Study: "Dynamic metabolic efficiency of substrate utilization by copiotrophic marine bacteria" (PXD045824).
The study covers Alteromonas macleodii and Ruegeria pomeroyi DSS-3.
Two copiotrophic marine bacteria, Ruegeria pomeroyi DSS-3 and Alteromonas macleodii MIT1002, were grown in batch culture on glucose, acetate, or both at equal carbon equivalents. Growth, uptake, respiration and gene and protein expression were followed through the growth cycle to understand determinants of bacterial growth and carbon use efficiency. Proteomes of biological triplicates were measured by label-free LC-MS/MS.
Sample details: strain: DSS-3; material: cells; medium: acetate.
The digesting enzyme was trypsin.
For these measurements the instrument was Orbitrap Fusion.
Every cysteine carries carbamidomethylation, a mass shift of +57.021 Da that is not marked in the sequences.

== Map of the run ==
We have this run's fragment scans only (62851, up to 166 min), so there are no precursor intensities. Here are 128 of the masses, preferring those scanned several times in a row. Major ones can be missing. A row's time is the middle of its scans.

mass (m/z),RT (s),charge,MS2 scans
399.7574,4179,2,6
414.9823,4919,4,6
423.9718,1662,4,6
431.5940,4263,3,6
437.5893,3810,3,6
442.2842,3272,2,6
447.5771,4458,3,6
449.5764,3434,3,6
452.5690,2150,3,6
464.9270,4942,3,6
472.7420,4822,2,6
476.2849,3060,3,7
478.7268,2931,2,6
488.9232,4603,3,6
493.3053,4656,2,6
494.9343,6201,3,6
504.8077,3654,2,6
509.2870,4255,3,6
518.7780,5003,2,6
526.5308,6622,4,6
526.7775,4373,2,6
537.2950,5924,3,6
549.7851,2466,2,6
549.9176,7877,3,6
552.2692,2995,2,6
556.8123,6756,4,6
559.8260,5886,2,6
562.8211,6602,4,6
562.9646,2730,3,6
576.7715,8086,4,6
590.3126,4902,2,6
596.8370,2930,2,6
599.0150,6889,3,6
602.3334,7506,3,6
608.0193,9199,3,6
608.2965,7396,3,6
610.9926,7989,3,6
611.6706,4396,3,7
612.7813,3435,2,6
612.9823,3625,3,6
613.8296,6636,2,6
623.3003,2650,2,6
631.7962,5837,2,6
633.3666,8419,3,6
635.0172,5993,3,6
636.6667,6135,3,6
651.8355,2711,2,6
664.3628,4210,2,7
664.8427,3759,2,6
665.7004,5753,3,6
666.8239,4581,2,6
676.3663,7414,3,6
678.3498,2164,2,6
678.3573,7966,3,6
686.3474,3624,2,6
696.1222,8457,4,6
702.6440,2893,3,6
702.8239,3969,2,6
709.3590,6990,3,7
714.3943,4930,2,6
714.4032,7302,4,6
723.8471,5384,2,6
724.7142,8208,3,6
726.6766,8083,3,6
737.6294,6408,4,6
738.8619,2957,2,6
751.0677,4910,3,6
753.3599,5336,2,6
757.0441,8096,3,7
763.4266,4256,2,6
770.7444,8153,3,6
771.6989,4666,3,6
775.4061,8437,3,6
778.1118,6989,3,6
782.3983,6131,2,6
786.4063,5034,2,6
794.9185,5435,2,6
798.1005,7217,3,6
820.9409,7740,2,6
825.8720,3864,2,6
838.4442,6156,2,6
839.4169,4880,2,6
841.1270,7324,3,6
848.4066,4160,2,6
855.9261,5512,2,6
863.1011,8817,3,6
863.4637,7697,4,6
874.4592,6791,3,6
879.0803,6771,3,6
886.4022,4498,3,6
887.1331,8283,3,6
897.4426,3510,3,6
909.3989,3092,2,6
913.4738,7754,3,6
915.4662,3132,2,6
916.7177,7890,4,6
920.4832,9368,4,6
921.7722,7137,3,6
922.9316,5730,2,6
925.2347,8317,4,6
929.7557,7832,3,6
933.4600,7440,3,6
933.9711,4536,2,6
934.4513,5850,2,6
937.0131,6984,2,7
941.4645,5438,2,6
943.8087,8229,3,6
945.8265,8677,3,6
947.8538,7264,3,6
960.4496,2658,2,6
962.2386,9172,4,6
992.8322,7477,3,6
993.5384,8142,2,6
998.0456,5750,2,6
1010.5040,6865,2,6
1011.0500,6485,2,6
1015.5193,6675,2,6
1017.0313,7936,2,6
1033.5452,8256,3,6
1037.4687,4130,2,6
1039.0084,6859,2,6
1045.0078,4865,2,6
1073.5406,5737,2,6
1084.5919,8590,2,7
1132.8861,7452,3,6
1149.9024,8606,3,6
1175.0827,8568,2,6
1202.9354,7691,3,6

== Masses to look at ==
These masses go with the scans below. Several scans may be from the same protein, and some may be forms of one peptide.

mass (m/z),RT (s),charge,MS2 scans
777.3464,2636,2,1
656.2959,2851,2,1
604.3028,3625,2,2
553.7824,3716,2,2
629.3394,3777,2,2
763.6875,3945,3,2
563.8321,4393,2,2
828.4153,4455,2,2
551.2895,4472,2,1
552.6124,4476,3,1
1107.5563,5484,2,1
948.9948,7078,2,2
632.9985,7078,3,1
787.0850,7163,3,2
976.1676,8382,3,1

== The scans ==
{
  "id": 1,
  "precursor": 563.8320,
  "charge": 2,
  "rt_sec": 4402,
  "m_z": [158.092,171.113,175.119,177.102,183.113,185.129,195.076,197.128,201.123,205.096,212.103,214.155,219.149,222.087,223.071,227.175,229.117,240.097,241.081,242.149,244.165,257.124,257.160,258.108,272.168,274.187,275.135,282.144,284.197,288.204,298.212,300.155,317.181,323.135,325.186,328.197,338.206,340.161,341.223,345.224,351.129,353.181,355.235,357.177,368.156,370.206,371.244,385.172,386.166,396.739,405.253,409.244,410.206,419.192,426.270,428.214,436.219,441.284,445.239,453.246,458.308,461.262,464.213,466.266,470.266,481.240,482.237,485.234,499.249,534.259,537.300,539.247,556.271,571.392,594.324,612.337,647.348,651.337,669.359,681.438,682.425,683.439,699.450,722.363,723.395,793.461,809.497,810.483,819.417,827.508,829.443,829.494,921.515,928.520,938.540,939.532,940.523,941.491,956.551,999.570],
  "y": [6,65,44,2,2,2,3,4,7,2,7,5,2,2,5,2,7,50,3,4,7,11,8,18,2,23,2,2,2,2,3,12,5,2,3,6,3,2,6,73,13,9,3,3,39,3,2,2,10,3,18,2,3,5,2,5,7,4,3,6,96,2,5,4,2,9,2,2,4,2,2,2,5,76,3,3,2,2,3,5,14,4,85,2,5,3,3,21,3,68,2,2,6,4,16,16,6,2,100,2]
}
Interpreted peaks: 175.119 -> y1, 274.187 -> y2, 345.224 -> y3, 458.308 -> y4, 571.392 -> y5, 699.450 -> y6, 827.508 -> y7, 956.551 -> y8, 171.113 -> b2, 300.155 -> b3, 428.214 -> b4, 556.271 -> b5, 669.359 -> b6, 158.092 -> y1-NH3, 257.160 -> y2-NH3, 328.197 -> y3-NH3, 441.284 -> y4-NH3, 682.425 -> y6-NH3, 810.483 -> y7-NH3, 938.540 -> y8-H2O, 939.532 -> y8-NH3, 470.266 -> y8-NH3²⁺, 282.144 -> b3-H2O, 410.206 -> b4-H2O, 539.247 -> b5-NH3, 185.129 -> int LA, 201.123 -> int VE-CO, 214.155 -> int QI-CO, 227.175 -> int IL, 229.117 -> int VE, 240.097 -> int EQ-H2O, 242.149 -> int QI, 257.124 -> int QQ, 258.108 -> int EQ, 284.197 -> int LAV, 298.212 -> int ILA, 355.235 -> int QIL, 357.177 -> int VEQ, 368.156 -> int EQQ-H2O, 370.206 -> int QQI, 386.166 -> int EQQ, 426.270 -> int QILA, 485.234 -> int VEQQ, 499.249 -> int EQQI
Proposed sequence: AVEQQILAVR
How sure: almost certain
Other possibilities: none found
Protein: DUF4139 domain-containing protein (SPO3713, Q5LM51)

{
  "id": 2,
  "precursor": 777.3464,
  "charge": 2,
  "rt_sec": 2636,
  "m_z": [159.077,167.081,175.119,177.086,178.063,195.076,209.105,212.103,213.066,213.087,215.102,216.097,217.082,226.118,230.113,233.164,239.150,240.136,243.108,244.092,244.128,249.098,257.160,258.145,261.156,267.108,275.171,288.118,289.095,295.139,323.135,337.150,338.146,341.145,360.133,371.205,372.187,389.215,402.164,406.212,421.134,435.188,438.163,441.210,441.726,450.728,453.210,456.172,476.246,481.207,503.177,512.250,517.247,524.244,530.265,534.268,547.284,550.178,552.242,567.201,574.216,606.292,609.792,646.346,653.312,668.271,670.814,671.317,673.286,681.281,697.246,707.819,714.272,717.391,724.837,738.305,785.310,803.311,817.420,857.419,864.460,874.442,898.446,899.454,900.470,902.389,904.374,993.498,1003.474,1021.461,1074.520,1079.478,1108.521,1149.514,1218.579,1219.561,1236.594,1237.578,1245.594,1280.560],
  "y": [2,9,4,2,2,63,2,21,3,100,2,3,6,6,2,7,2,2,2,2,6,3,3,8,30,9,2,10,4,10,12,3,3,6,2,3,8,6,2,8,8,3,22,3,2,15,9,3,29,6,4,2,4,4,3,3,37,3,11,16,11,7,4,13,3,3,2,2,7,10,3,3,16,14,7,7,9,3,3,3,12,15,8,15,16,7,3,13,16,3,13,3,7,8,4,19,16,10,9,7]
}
Interpreted peaks: none
Proposed sequence: unassigned
Part of the spectrum fits: VDEHAEGPSVQMQK, charge 2, m/z 777.86; its peaks: 215.102 -> b2, 275.171 -> y2, 406.212 -> y3, 481.207 -> b4, 534.268 -> y4, 552.242 -> b5, 681.281 -> b6, 738.305 -> b7, 817.420 -> y7, 874.442 -> y8, 1021.461 -> b10, 1074.520 -> y10, 1149.514 -> b11, 1280.560 -> b12

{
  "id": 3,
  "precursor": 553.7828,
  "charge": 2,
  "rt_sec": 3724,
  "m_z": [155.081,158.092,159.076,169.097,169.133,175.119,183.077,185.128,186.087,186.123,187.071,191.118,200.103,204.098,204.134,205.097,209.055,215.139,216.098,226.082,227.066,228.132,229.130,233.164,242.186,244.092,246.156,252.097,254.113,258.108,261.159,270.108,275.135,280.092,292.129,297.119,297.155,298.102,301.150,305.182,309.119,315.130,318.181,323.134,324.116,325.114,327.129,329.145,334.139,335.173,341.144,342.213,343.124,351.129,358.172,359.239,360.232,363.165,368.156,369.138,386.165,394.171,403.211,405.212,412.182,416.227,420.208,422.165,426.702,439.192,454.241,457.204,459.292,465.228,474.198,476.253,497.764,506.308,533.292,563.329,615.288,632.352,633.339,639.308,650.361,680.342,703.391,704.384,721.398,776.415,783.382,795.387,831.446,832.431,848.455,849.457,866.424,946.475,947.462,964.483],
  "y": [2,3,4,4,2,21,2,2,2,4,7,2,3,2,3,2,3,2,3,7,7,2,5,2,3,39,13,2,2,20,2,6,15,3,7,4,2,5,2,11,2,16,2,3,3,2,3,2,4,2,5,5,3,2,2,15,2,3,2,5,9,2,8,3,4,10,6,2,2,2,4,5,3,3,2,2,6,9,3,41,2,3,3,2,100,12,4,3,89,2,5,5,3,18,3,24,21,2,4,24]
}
Interpreted peaks: 175.119 -> y1, 246.156 -> y2, 359.239 -> y3, 506.308 -> y4, 563.329 -> y5, 650.361 -> y6, 721.398 -> y7, 849.457 -> y8, 964.483 -> y9, 258.108 -> b3, 386.165 -> b4, 457.204 -> b5, 158.092 -> y1-NH3, 229.130 -> y2-NH3, 342.213 -> y3-NH3, 632.352 -> y6-H2O, 633.339 -> y6-NH3, 703.391 -> y7-H2O, 831.446 -> y8-H2O, 832.431 -> y8-NH3, 416.227 -> y8-H2O²⁺, 946.475 -> y9-H2O, 947.462 -> y9-NH3, 368.156 -> b4-H2O, 369.138 -> b4-NH3, 439.192 -> b5-H2O, 358.172 -> a4, 159.076 -> int AS, 185.128 -> int LA, 187.071 -> int AD, 200.103 -> int QA, 205.097 -> int GF, 216.098 -> int ASG, 233.164 -> int FL-CO, 244.092 -> int DQ, 261.159 -> int FL, 292.129 -> int SGF, 315.130 -> int ADQ, 318.181 -> int GFL, 363.165 -> int ASGF, 405.212 -> int SGFL
Proposed sequence: AADQASGFLAR
How sure: almost certain
Other possibilities: none found
Protein: DUF4139 domain-containing protein (SPO3713, Q5LM51)

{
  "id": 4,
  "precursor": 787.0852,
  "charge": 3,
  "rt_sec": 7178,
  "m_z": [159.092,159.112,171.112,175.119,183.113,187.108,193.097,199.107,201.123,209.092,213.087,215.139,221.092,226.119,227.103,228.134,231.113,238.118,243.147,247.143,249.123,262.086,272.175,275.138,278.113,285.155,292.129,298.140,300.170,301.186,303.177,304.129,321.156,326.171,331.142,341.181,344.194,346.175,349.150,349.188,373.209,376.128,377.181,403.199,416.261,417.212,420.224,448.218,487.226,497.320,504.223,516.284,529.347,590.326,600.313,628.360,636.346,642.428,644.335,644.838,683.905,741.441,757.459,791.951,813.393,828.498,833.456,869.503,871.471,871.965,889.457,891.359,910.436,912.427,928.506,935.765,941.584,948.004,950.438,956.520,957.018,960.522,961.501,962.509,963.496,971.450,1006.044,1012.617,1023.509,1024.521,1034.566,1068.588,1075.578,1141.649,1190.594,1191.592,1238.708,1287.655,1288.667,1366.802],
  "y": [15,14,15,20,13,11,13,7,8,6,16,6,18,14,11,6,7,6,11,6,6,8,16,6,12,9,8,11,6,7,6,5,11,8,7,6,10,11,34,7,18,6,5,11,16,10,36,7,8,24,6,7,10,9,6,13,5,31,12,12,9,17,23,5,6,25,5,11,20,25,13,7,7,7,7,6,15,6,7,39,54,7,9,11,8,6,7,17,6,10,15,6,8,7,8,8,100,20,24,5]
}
Interpreted peaks: 175.119 -> y1, 303.177 -> y2, 416.261 -> y3, 529.347 -> y4, 642.428 -> y5, 757.459 -> y6, 828.498 -> y7, 941.584 -> y8, 1012.617 -> y9, 1141.649 -> y10, 1238.708 -> y11, 1366.802 -> y12, 683.905 -> y12²⁺, 871.471 -> y15²⁺, 956.520 -> y17²⁺, 1006.044 -> y18²⁺, 1034.566 -> y19²⁺, 292.129 -> b3, 349.150 -> b4, 448.218 -> b5, 948.004 -> y17-NH3²⁺, 331.142 -> b4-H2O, 487.226 -> b6-H2O, 600.313 -> b7-H2O, 963.496 -> b19-H2O²⁺, 321.156 -> a4, 420.224 -> a5, 278.113 -> int GYG, 298.140 -> int PEA, 344.194 -> int TNK, 376.128 -> int CTN, 377.181 -> int GYGV, 504.223 -> int CTNK, 871.965 -> y15²⁺ iso1, 957.018 -> y17²⁺ iso1
Proposed sequence: AGYGVGICTNKPEALADLLLQR
How sure: almost certain
Other possibilities: none found
Protein: phosphoglycolate phosphatase (gph-2, Q5LPQ2)

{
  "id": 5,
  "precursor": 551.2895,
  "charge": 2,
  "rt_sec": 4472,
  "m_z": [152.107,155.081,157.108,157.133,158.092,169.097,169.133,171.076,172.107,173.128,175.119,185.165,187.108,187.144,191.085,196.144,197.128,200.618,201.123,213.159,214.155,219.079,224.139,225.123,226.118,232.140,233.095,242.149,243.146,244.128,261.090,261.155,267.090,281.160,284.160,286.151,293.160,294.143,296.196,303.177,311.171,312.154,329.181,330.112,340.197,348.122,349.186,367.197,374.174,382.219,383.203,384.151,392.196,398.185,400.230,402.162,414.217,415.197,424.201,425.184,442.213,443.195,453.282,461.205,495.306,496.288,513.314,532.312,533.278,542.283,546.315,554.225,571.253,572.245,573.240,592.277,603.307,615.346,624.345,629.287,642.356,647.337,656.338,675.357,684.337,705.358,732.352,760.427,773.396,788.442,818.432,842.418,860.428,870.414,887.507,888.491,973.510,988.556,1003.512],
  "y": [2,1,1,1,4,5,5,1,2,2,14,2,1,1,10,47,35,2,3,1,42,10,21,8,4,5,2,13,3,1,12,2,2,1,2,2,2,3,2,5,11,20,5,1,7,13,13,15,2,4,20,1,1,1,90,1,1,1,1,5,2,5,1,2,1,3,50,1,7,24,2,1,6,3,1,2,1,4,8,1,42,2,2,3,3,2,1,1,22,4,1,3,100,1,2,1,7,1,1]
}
Interpreted peaks: 175.119 -> y1, 232.140 -> y2, 303.177 -> y3, 400.230 -> y4, 513.314 -> y5, 642.356 -> y6, 773.396 -> y7, 860.428 -> y8, 973.510 -> y9, 242.149 -> b2, 329.181 -> b3, 157.108 -> y1-H2O, 158.092 -> y1-NH3, 286.151 -> y3-NH3, 382.219 -> y4-H2O, 383.203 -> y4-NH3, 496.288 -> y5-NH3, 624.345 -> y6-H2O, 842.418 -> y8-H2O, 224.139 -> b2-H2O, 225.123 -> b2-NH3, 311.171 -> b3-H2O, 312.154 -> b3-NH3, 442.213 -> b4-H2O, 443.195 -> b4-NH3, 571.253 -> b5-H2O, 684.337 -> b6-H2O, 214.155 -> a2, 542.283 -> prec-H2O²⁺, 169.097 -> int PA, 173.128 -> int LS-CO, 191.085 -> int SM-CO, 201.123 -> int LS, 219.079 -> int SM, 226.118 -> int PAG, 233.095 -> int ME-CO, 261.090 -> int ME, 330.112 -> int SME-H2O, 348.122 -> int SME, 374.174 -> int MEL, 461.205 -> int LSME
Proposed sequence: QLSMELPAGR
How sure: almost certain
Other possibilities: none found
Protein: DUF4139 domain-containing protein (SPO3713, Q5LM51)

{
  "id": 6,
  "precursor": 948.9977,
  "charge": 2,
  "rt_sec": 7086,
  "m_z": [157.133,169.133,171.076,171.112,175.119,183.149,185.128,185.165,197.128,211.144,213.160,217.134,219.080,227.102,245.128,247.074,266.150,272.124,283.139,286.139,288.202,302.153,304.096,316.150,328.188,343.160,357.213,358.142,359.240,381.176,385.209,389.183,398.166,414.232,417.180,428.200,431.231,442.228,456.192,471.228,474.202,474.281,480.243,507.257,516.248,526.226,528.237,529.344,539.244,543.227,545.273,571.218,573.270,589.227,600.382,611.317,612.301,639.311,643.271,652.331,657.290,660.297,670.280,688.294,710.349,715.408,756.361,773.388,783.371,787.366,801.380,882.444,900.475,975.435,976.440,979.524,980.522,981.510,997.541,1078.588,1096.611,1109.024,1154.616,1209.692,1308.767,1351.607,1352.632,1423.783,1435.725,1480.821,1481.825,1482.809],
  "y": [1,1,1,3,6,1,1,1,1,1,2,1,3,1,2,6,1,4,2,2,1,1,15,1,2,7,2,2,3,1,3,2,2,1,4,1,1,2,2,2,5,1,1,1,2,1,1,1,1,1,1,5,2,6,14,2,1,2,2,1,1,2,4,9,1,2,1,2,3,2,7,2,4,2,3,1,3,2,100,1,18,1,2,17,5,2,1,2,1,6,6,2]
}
Interpreted peaks: 175.119 -> y1, 288.202 -> y2, 359.240 -> y3, 529.344 -> y5, 600.382 -> y6, 715.408 -> y7, 997.541 -> y10, 1096.611 -> y11, 1209.692 -> y12, 1308.767 -> y13, 1423.783 -> y14, 1480.821 -> y15, 247.074 -> b2, 304.096 -> b3, 417.180 -> b4, 474.202 -> b5, 589.227 -> b6, 688.294 -> b7, 801.380 -> b8, 979.524 -> y10-H2O, 980.522 -> y10-NH3, 456.192 -> b5-H2O, 571.218 -> b6-H2O, 670.280 -> b7-H2O, 783.371 -> b8-H2O, 882.444 -> b9-H2O, 1351.607 -> b14-NH3, 219.080 -> a2, 389.183 -> a4, 660.297 -> a7, 773.388 -> a8, 157.133 -> int IA-CO, 169.133 -> int VP-CO, 171.112 -> int GL, 185.128 -> int IA, 185.165 -> int VL-CO, 197.128 -> int VP, 213.160 -> int VL, 272.124 -> int GDV, 283.139 -> int PGQ, 286.139 -> int LGD, 302.153 -> int MGL, 328.188 -> int DVL, 343.160 -> int GLGD, 385.209 -> int LGDV, 398.166 -> int PGQD, 526.226 -> int PGQDAG, 1481.825 -> y15 iso1
Proposed sequence: DMGLGDVLVPGQDAGIALR
How sure: almost certain
Other possibilities: none found
Protein: phosphoglycolate phosphatase (gph-2, Q5LPQ2)

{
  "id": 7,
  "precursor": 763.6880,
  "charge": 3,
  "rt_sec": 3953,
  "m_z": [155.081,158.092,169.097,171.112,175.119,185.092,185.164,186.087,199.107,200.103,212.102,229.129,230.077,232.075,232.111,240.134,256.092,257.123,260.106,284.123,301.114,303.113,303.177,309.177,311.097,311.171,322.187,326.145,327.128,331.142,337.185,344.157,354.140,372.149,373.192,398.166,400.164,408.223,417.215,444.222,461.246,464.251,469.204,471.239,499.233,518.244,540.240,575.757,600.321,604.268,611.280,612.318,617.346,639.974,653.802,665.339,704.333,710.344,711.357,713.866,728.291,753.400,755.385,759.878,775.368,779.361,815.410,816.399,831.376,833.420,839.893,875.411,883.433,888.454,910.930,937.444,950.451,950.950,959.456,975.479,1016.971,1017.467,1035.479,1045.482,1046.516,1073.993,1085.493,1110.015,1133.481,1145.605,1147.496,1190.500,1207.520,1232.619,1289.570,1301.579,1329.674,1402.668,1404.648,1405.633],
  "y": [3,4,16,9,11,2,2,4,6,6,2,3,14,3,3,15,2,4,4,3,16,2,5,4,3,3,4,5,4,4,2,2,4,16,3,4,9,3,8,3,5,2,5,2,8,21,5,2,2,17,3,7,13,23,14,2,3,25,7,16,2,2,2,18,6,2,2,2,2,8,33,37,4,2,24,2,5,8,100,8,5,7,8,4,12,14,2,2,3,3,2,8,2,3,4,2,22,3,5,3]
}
Interpreted peaks: 175.119 -> y1, 461.246 -> y4, 617.346 -> y5, 309.177 -> y5²⁺, 833.420 -> y7, 417.215 -> y7²⁺, 1035.479 -> y9, 518.244 -> y9²⁺, 575.757 -> y10²⁺, 1207.520 -> y11, 604.268 -> y11²⁺, 653.802 -> y12²⁺, 710.344 -> y13²⁺, 759.878 -> y14²⁺, 839.893 -> y15²⁺, 875.411 -> y16²⁺, 910.930 -> y17²⁺, 959.456 -> y18²⁺, 1016.971 -> y19²⁺, 1045.482 -> y20²⁺, 1073.993 -> y21²⁺, 200.103 -> b3, 257.123 -> b4, 372.149 -> b5, 469.204 -> b6, 540.240 -> b7, 611.280 -> b8, 158.092 -> y1-NH3, 229.129 -> y2-NH3, 444.222 -> y4-NH3, 600.321 -> y5-NH3, 815.410 -> y7-H2O, 816.399 -> y7-NH3, 1017.467 -> y9-H2O, 1133.481 -> y10-NH3, 1190.500 -> y11-NH3, 1289.570 -> y12-NH3, 831.376 -> y15-NH3²⁺, 950.451 -> y18-H2O²⁺, 950.950 -> y18-NH3²⁺, 354.140 -> b5-H2O, 344.157 -> a5, 169.097 -> int PA, 186.087 -> int AGG, 230.077 -> int GGD, 232.075 -> int AC, 232.111 -> int CV-CO, 240.134 -> int PAA, 260.106 -> int CV, 284.123 -> int DPA, 301.114 -> int AGGD, 303.113 -> int AAC, 327.128 -> int GGDP, 331.142 -> int ACV, 373.192 -> int CVL, 400.164 -> int PAAC, 499.233 -> int PAACV, 612.318 -> int PAACVL
Proposed sequence: AAGGDPAACVLVGDSDTDRNTAR
How sure: almost certain
Other possibilities: none found
Protein: phosphoglycolate phosphatase (gph-2, Q5LPQ2)

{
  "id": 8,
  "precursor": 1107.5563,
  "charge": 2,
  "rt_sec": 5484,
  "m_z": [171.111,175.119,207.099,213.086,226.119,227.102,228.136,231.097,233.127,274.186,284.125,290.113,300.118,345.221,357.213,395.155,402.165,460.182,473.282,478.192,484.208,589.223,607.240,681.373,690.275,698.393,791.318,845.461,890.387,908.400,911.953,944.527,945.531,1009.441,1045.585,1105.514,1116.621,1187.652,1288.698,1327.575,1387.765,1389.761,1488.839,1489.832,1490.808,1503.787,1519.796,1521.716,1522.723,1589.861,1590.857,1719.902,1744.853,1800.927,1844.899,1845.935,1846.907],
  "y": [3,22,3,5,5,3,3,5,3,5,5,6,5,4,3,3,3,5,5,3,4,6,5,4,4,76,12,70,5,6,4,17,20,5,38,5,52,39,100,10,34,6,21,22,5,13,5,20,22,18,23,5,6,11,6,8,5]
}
Interpreted peaks: 175.119 -> y1, 274.186 -> y2, 345.221 -> y3, 473.282 -> y5, 698.393 -> y7, 845.461 -> y8, 944.527 -> y9, 1045.585 -> y10, 1116.621 -> y11, 1187.652 -> y12, 1288.698 -> y13, 1387.765 -> y14, 1589.861 -> y16, 395.155 -> b4, 681.373 -> y7-NH3, 290.113 -> b3-H2O, 478.192 -> b5-H2O, 607.240 -> b6-H2O, 908.400 -> b9-H2O, 1009.441 -> b10-H2O, 171.111 -> int AV, 213.086 -> int TE-H2O, 226.119 -> int PQ, 231.097 -> int TE, 945.531 -> y9 iso1, 1590.857 -> y16 iso1
Proposed sequence: GSYSTETTVTAATVFPQGAAVR
How sure: almost certain
Other possibilities: none found
Protein: DUF4139 domain-containing protein (SPO3713, Q5LM51)

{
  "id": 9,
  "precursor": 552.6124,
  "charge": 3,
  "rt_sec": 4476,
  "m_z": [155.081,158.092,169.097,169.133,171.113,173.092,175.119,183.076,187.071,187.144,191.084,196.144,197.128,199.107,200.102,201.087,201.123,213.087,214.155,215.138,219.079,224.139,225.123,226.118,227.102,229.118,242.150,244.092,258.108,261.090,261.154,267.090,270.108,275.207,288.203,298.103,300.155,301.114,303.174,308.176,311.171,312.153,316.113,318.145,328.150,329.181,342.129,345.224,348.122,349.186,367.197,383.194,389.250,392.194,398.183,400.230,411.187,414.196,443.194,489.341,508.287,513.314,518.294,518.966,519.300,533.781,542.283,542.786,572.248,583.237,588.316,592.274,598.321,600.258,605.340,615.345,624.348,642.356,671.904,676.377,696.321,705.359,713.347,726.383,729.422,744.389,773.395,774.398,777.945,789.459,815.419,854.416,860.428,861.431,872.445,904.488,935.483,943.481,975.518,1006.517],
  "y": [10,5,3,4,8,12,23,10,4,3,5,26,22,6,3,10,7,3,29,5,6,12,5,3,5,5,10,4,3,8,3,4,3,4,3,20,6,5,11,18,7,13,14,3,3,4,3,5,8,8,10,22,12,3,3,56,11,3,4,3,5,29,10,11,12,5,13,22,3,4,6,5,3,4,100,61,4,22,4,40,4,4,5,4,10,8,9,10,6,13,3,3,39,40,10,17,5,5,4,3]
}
Interpreted peaks: 175.119 -> y1, 288.203 -> y2, 389.250 -> y3, 518.294 -> y4, 615.345 -> y5, 308.176 -> y5²⁺, 744.389 -> y6, 815.419 -> y7, 872.445 -> y8, 943.481 -> y9, 171.113 -> b2, 300.155 -> b3, 414.196 -> b4, 600.258 -> b6, 713.347 -> b7, 158.092 -> y1-NH3, 598.321 -> y5-NH3, 726.383 -> y6-H2O, 583.237 -> b6-NH3, 696.321 -> b7-NH3
Proposed sequence: LGENEGLAGAEPETLR
How sure: almost certain
Other possibilities: none found
Protein: DUF4139 domain-containing protein (SPO3713, Q5LM51)
Probable second peptide in the scan: QLSMELPAGR, charge 2, m/z 551.29; its peaks: 242.150 -> b2, 303.174 -> y3, 329.181 -> b3, 400.230 -> y4, 513.314 -> y5, 642.356 -> y6, 773.395 -> y7, 860.428 -> y8

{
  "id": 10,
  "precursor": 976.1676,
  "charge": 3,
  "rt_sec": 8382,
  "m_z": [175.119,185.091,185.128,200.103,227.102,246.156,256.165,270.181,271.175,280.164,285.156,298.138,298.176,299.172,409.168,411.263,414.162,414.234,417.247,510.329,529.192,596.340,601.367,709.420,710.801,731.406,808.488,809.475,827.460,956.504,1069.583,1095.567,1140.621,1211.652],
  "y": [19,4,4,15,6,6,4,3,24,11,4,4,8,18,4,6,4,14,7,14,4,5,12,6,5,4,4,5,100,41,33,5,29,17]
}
Interpreted peaks: 175.119 -> y1, 417.247 -> y3, 601.367 -> y5, 827.460 -> y7, 414.234 -> y7²⁺, 956.504 -> y8, 1069.583 -> y9, 1140.621 -> y10, 1211.652 -> y11, 200.103 -> b3, 299.172 -> b4, 596.340 -> b7, 709.420 -> b8, 808.488 -> b9, 271.175 -> a4, 185.091 -> int PS, 185.128 -> int AL, 227.102 -> int EP, 256.165 -> int AAL, 280.164 -> int PSI-H2O, 298.138 -> int PEA, 298.176 -> int PSI, 510.329 -> int PSILV
Proposed sequence: AAGVPSILVTFGPSGDDMAALEPEALLER
How sure: highly likely
Other possibilities: none found
Protein: phosphoglycolate phosphatase (gph-2, Q5LPQ2)

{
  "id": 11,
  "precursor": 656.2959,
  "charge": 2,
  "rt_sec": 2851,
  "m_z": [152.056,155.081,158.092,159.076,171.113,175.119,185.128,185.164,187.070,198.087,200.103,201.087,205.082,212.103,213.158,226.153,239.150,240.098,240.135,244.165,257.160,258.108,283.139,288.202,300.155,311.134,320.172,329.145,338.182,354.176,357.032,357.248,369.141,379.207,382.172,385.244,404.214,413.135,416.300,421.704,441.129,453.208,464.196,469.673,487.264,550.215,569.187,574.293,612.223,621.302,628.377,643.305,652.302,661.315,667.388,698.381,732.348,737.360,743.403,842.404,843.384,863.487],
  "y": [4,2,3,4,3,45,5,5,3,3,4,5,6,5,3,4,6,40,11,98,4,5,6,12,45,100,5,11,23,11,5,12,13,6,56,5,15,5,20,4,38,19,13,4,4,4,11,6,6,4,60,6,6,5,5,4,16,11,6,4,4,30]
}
Interpreted peaks: none
Proposed sequence: not identified

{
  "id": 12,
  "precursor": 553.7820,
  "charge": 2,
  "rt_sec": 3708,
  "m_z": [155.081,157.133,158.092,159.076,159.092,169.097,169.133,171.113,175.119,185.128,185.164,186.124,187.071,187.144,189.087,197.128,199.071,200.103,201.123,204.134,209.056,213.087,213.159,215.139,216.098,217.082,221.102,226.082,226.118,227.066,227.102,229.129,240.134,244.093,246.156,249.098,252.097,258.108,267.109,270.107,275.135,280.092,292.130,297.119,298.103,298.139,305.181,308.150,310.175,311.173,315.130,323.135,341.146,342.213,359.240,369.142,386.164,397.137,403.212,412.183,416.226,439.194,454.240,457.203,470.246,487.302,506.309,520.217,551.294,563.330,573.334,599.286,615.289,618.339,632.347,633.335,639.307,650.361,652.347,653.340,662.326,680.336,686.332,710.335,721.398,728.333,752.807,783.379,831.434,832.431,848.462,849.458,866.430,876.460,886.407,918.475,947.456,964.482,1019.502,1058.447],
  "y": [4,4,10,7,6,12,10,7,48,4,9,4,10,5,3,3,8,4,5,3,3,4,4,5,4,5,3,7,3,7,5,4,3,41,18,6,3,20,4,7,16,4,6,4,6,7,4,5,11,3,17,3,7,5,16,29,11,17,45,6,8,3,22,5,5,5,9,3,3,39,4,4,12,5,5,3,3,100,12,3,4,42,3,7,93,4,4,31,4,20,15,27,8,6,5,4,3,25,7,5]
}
Same precursor as scan 3 and at about the same time. The peaks in common include scan 3's y2, y3, y4, y5, y6, y7, y8 and y9.
Interpreted peaks: 175.119 -> y1, 246.156 -> y2, 359.240 -> y3, 506.309 -> y4, 563.330 -> y5, 650.361 -> y6, 721.398 -> y7, 849.458 -> y8, 964.482 -> y9, 258.108 -> b3, 386.164 -> b4, 457.203 -> b5, 158.092 -> y1-NH3, 229.129 -> y2-NH3, 342.213 -> y3-NH3, 632.347 -> y6-H2O, 633.335 -> y6-NH3, 832.431 -> y8-NH3, 416.226 -> y8-H2O²⁺, 947.456 -> y9-NH3, 369.142 -> b4-NH3, 439.194 -> b5-H2O, 157.133 -> int LA-CO, 159.076 -> int AS, 185.128 -> int LA, 187.071 -> int AD, 200.103 -> int QA, 216.098 -> int ASG, 244.093 -> int DQ, 292.130 -> int SGF, 315.130 -> int ADQ
Proposed sequence: AADQASGFLAR
How sure: almost certain
Other possibilities: none found
Protein: DUF4139 domain-containing protein (SPO3713, Q5LM51)

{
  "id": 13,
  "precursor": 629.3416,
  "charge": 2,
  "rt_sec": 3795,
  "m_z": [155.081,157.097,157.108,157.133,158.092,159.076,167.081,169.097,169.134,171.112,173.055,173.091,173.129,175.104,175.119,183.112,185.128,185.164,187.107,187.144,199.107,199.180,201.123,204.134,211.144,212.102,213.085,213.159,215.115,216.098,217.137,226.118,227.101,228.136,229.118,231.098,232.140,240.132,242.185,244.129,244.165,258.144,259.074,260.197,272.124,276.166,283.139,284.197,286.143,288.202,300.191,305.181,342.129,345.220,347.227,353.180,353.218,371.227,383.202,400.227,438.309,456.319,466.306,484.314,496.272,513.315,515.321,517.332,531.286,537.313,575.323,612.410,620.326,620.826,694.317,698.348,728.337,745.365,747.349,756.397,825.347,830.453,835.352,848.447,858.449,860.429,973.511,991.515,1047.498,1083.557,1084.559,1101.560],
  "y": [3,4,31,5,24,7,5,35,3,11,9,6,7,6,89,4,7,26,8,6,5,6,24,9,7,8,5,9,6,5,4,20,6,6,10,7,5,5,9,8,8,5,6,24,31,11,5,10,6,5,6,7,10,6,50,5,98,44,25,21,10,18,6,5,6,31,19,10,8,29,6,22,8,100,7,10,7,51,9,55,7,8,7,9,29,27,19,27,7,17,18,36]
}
Compared with scan 5, the neutral mass is about 156.10 Da heavier. Shared peaks include that scan's y1, y2, y4, y5, y8 and y9.
Interpreted peaks: 175.119 -> y1, 232.140 -> y2, 400.227 -> y4, 513.315 -> y5, 860.429 -> y8, 973.511 -> y9, 745.365 -> b6, 858.449 -> b7, 1083.557 -> b10, 157.108 -> y1-H2O, 158.092 -> y1-NH3, 215.115 -> y2-NH3, 383.202 -> y4-NH3, 728.337 -> b6-NH3, 830.453 -> a7, 620.826 -> prec-NH3²⁺, 226.118 -> int PAG, 1084.559 -> b10 iso1
Proposed sequence: RQLSMELPAGR
How sure: almost certain
Other possibilities: none found
Protein: DUF4139 domain-containing protein (SPO3713, Q5LM51)

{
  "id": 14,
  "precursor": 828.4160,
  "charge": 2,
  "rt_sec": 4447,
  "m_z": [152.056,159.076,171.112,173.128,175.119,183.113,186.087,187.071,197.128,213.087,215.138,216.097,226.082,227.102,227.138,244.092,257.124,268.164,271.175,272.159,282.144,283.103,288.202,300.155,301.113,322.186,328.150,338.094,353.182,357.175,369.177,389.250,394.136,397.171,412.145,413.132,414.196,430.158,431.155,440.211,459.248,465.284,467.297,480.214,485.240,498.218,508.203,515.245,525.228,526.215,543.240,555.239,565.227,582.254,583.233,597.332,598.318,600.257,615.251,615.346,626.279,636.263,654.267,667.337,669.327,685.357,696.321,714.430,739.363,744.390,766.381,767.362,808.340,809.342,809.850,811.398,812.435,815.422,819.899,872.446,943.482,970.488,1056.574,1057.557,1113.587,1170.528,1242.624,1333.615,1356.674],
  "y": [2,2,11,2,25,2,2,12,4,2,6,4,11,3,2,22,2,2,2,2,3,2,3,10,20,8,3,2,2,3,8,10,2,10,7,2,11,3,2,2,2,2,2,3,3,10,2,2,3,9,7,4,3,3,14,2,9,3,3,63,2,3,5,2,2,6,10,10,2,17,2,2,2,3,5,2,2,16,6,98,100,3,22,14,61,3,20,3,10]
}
The same neutral mass as scan 9, in a different charge state and at about the same time. Recurring here: that scan's y1, y2, y3, y5, y6, y7, y8 and y9.
Interpreted peaks: 175.119 -> y1, 288.202 -> y2, 389.250 -> y3, 615.346 -> y5, 744.390 -> y6, 815.422 -> y7, 872.446 -> y8, 943.482 -> y9, 1056.574 -> y10, 1113.587 -> y11, 1242.624 -> y12, 1356.674 -> y13, 171.112 -> b2, 300.155 -> b3, 414.196 -> b4, 543.240 -> b5, 600.257 -> b6, 271.175 -> y2-NH3, 597.332 -> y5-H2O, 598.318 -> y5-NH3, 282.144 -> b3-H2O, 397.171 -> b4-NH3, 525.228 -> b5-H2O, 526.215 -> b5-NH3, 582.254 -> b6-H2O, 583.233 -> b6-NH3, 696.321 -> b7-NH3, 767.362 -> b8-NH3, 272.159 -> a3, 515.245 -> a5, 819.899 -> prec-NH3²⁺, 159.076 -> int GE-CO, 187.071 -> int GE, 197.128 -> int TL-H2O, 215.138 -> int TL, 216.097 -> int EN-CO, 226.082 -> int EN-H2O, 227.102 -> int EP, 244.092 -> int EN, 283.103 -> int GEN-H2O, 301.113 -> int GEN, 328.150 -> int PET, 430.158 -> int GENE
Proposed sequence: LGENEGLAGAEPETLR
How sure: almost certain
Other possibilities: none found
Protein: DUF4139 domain-containing protein (SPO3713, Q5LM51)

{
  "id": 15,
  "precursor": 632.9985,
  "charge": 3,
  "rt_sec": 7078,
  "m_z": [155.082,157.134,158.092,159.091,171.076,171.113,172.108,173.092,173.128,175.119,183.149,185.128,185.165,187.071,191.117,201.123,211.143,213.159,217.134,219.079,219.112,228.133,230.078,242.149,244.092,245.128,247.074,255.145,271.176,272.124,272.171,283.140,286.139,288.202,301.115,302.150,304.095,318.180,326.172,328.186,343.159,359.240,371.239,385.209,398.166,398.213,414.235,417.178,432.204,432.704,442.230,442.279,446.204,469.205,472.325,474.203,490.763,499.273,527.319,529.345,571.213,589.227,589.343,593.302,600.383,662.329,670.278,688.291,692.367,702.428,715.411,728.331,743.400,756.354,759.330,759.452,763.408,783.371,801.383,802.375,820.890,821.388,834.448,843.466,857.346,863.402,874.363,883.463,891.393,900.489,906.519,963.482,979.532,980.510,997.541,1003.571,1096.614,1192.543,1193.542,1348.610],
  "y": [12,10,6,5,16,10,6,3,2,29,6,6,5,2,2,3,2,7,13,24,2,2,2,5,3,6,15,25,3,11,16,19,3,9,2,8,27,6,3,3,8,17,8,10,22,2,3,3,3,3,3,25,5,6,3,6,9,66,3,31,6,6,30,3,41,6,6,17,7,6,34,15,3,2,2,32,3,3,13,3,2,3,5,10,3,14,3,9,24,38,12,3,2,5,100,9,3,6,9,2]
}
Same neutral mass as scan 6, at another charge and at about the same time. The peaks in common include that scan's y1, y2, y3, y5, y6, y7, y10 and y11.
Interpreted peaks: 175.119 -> y1, 288.202 -> y2, 359.240 -> y3, 472.325 -> y4, 529.345 -> y5, 600.383 -> y6, 715.411 -> y7, 843.466 -> y8, 900.489 -> y9, 997.541 -> y10, 499.273 -> y10²⁺, 1096.614 -> y11, 247.074 -> b2, 304.095 -> b3, 417.178 -> b4, 474.203 -> b5, 589.227 -> b6, 688.291 -> b7, 801.383 -> b8, 158.092 -> y1-NH3, 271.176 -> y2-NH3, 883.463 -> y9-NH3, 442.230 -> y9-NH3²⁺, 979.532 -> y10-H2O, 980.510 -> y10-NH3, 490.763 -> y10-NH3²⁺, 571.213 -> b6-H2O, 670.278 -> b7-H2O, 783.371 -> b8-H2O, 219.079 -> a2, 446.204 -> a5, 155.082 -> int PG, 157.134 -> int IA-CO, 171.113 -> int GL, 185.128 -> int IA, 185.165 -> int VL-CO, 187.071 -> int DA, 213.159 -> int VL, 228.133 -> int GLG, 242.149 -> int AGI, 244.092 -> int QD, 272.124 -> int GDV, 283.140 -> int PGQ, 286.139 -> int LGD, 301.115 -> int GQD, 328.186 -> int DVL, 385.209 -> int LGDV, 398.166 -> int PGQD, 469.205 -> int PGQDA
Proposed sequence: DMGLGDVLVPGQDAGIALR
How sure: almost certain
Other possibilities: none found
Protein: phosphoglycolate phosphatase (gph-2, Q5LPQ2)
Probable second peptide in the scan: NDLRDNYPFGLFAVPR, charge 3, m/z 631.99; its peaks: 230.078 -> b2, 272.171 -> y2, 343.159 -> b3, 371.239 -> y3, 442.279 -> y4, 589.343 -> y5, 702.428 -> y6, 728.331 -> b6, 759.452 -> y7, 891.393 -> b7, 906.519 -> y8, 1003.571 -> y9, 1192.543 -> b10

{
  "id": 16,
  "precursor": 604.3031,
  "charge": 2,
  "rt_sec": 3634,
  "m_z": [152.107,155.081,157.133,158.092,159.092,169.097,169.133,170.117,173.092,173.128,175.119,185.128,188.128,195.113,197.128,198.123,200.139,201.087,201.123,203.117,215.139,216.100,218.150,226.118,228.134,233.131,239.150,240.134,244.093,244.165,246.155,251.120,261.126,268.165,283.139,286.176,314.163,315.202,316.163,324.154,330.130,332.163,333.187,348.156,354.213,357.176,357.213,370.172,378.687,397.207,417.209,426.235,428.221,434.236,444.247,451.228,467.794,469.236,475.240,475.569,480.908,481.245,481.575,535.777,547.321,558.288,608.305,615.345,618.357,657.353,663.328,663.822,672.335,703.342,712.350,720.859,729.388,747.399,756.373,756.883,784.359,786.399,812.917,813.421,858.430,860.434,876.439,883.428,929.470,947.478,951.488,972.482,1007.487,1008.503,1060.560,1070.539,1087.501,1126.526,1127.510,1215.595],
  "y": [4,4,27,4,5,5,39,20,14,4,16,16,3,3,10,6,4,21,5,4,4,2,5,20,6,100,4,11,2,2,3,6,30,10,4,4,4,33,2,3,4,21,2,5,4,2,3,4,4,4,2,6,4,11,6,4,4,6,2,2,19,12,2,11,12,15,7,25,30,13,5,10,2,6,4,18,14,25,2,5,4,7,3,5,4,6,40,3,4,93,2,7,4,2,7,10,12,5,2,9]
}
Interpreted peaks: 175.119 -> y1, 246.155 -> y2, 333.187 -> y3, 434.236 -> y4, 547.321 -> y5, 618.357 -> y6, 747.399 -> y7, 876.439 -> y8, 947.478 -> y9, 1060.560 -> y10, 261.126 -> b2, 332.163 -> b3, 158.092 -> y1-NH3, 316.163 -> y3-NH3, 417.209 -> y4-NH3, 729.388 -> y7-H2O, 858.430 -> y8-H2O, 929.470 -> y9-H2O, 197.128 -> b2-CH4SO, 268.165 -> b3-CH4SO, 397.207 -> b4-CH4SO, 233.131 -> a2, 157.133 -> int IA-CO, 173.092 -> int AE-CO, 185.128 -> int IA, 201.087 -> int AE, 215.139 -> int LT, 286.176 -> int ALT, 330.130 -> int AEE
Proposed sequence: M[Oxidation]IAEEALTSAR
How sure: almost certain
Other possibilities: none found
Protein: DUF4139 domain-containing protein (SPO3713, Q5LM51)

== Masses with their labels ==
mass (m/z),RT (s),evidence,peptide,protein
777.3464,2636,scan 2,unlabelled,-
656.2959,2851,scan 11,unlabelled,-
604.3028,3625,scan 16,M[Oxidation]IAEEALTSAR,DUF4139 domain-containing protein (Q5LM51)
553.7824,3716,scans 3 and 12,AADQASGFLAR,DUF4139 domain-containing protein (Q5LM51)
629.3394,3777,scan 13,RQLSMELPAGR,DUF4139 domain-containing protein (Q5LM51)
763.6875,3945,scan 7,AAGGDPAACVLVGDSDTDRNTAR,gph-2
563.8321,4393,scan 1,AVEQQILAVR,DUF4139 domain-containing protein (Q5LM51)
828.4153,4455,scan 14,LGENEGLAGAEPETLR,DUF4139 domain-containing protein (Q5LM51)
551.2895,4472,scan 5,QLSMELPAGR,DUF4139 domain-containing protein (Q5LM51)
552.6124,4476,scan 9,LGENEGLAGAEPETLR,DUF4139 domain-containing protein (Q5LM51)
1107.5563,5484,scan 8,GSYSTETTVTAATVFPQGAAVR,DUF4139 domain-containing protein (Q5LM51)
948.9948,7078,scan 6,DMGLGDVLVPGQDAGIALR,gph-2
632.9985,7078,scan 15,DMGLGDVLVPGQDAGIALR,gph-2
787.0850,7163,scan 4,AGYGVGICTNKPEALADLLLQR,gph-2
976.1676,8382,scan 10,AAGVPSILVTFGPSGDDMAALEPEALLER,gph-2

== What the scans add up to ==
- Scans 1, 3, 5, 8, 9, 12, 13, 14 and 16: 7 peptides of DUF4139 domain-containing protein (SPO3713, Q5LM51). These scans cover residues 36-68, 124-133, 145-171 and 176-186 of its 554 residues.
- Scans 4, 6, 7, 10 and 15: 4 peptides of phosphoglycolate phosphatase (gph-2, Q5LPQ2). These scans cover residues 29-47, 103-124 and 156-207 of its 220 residues.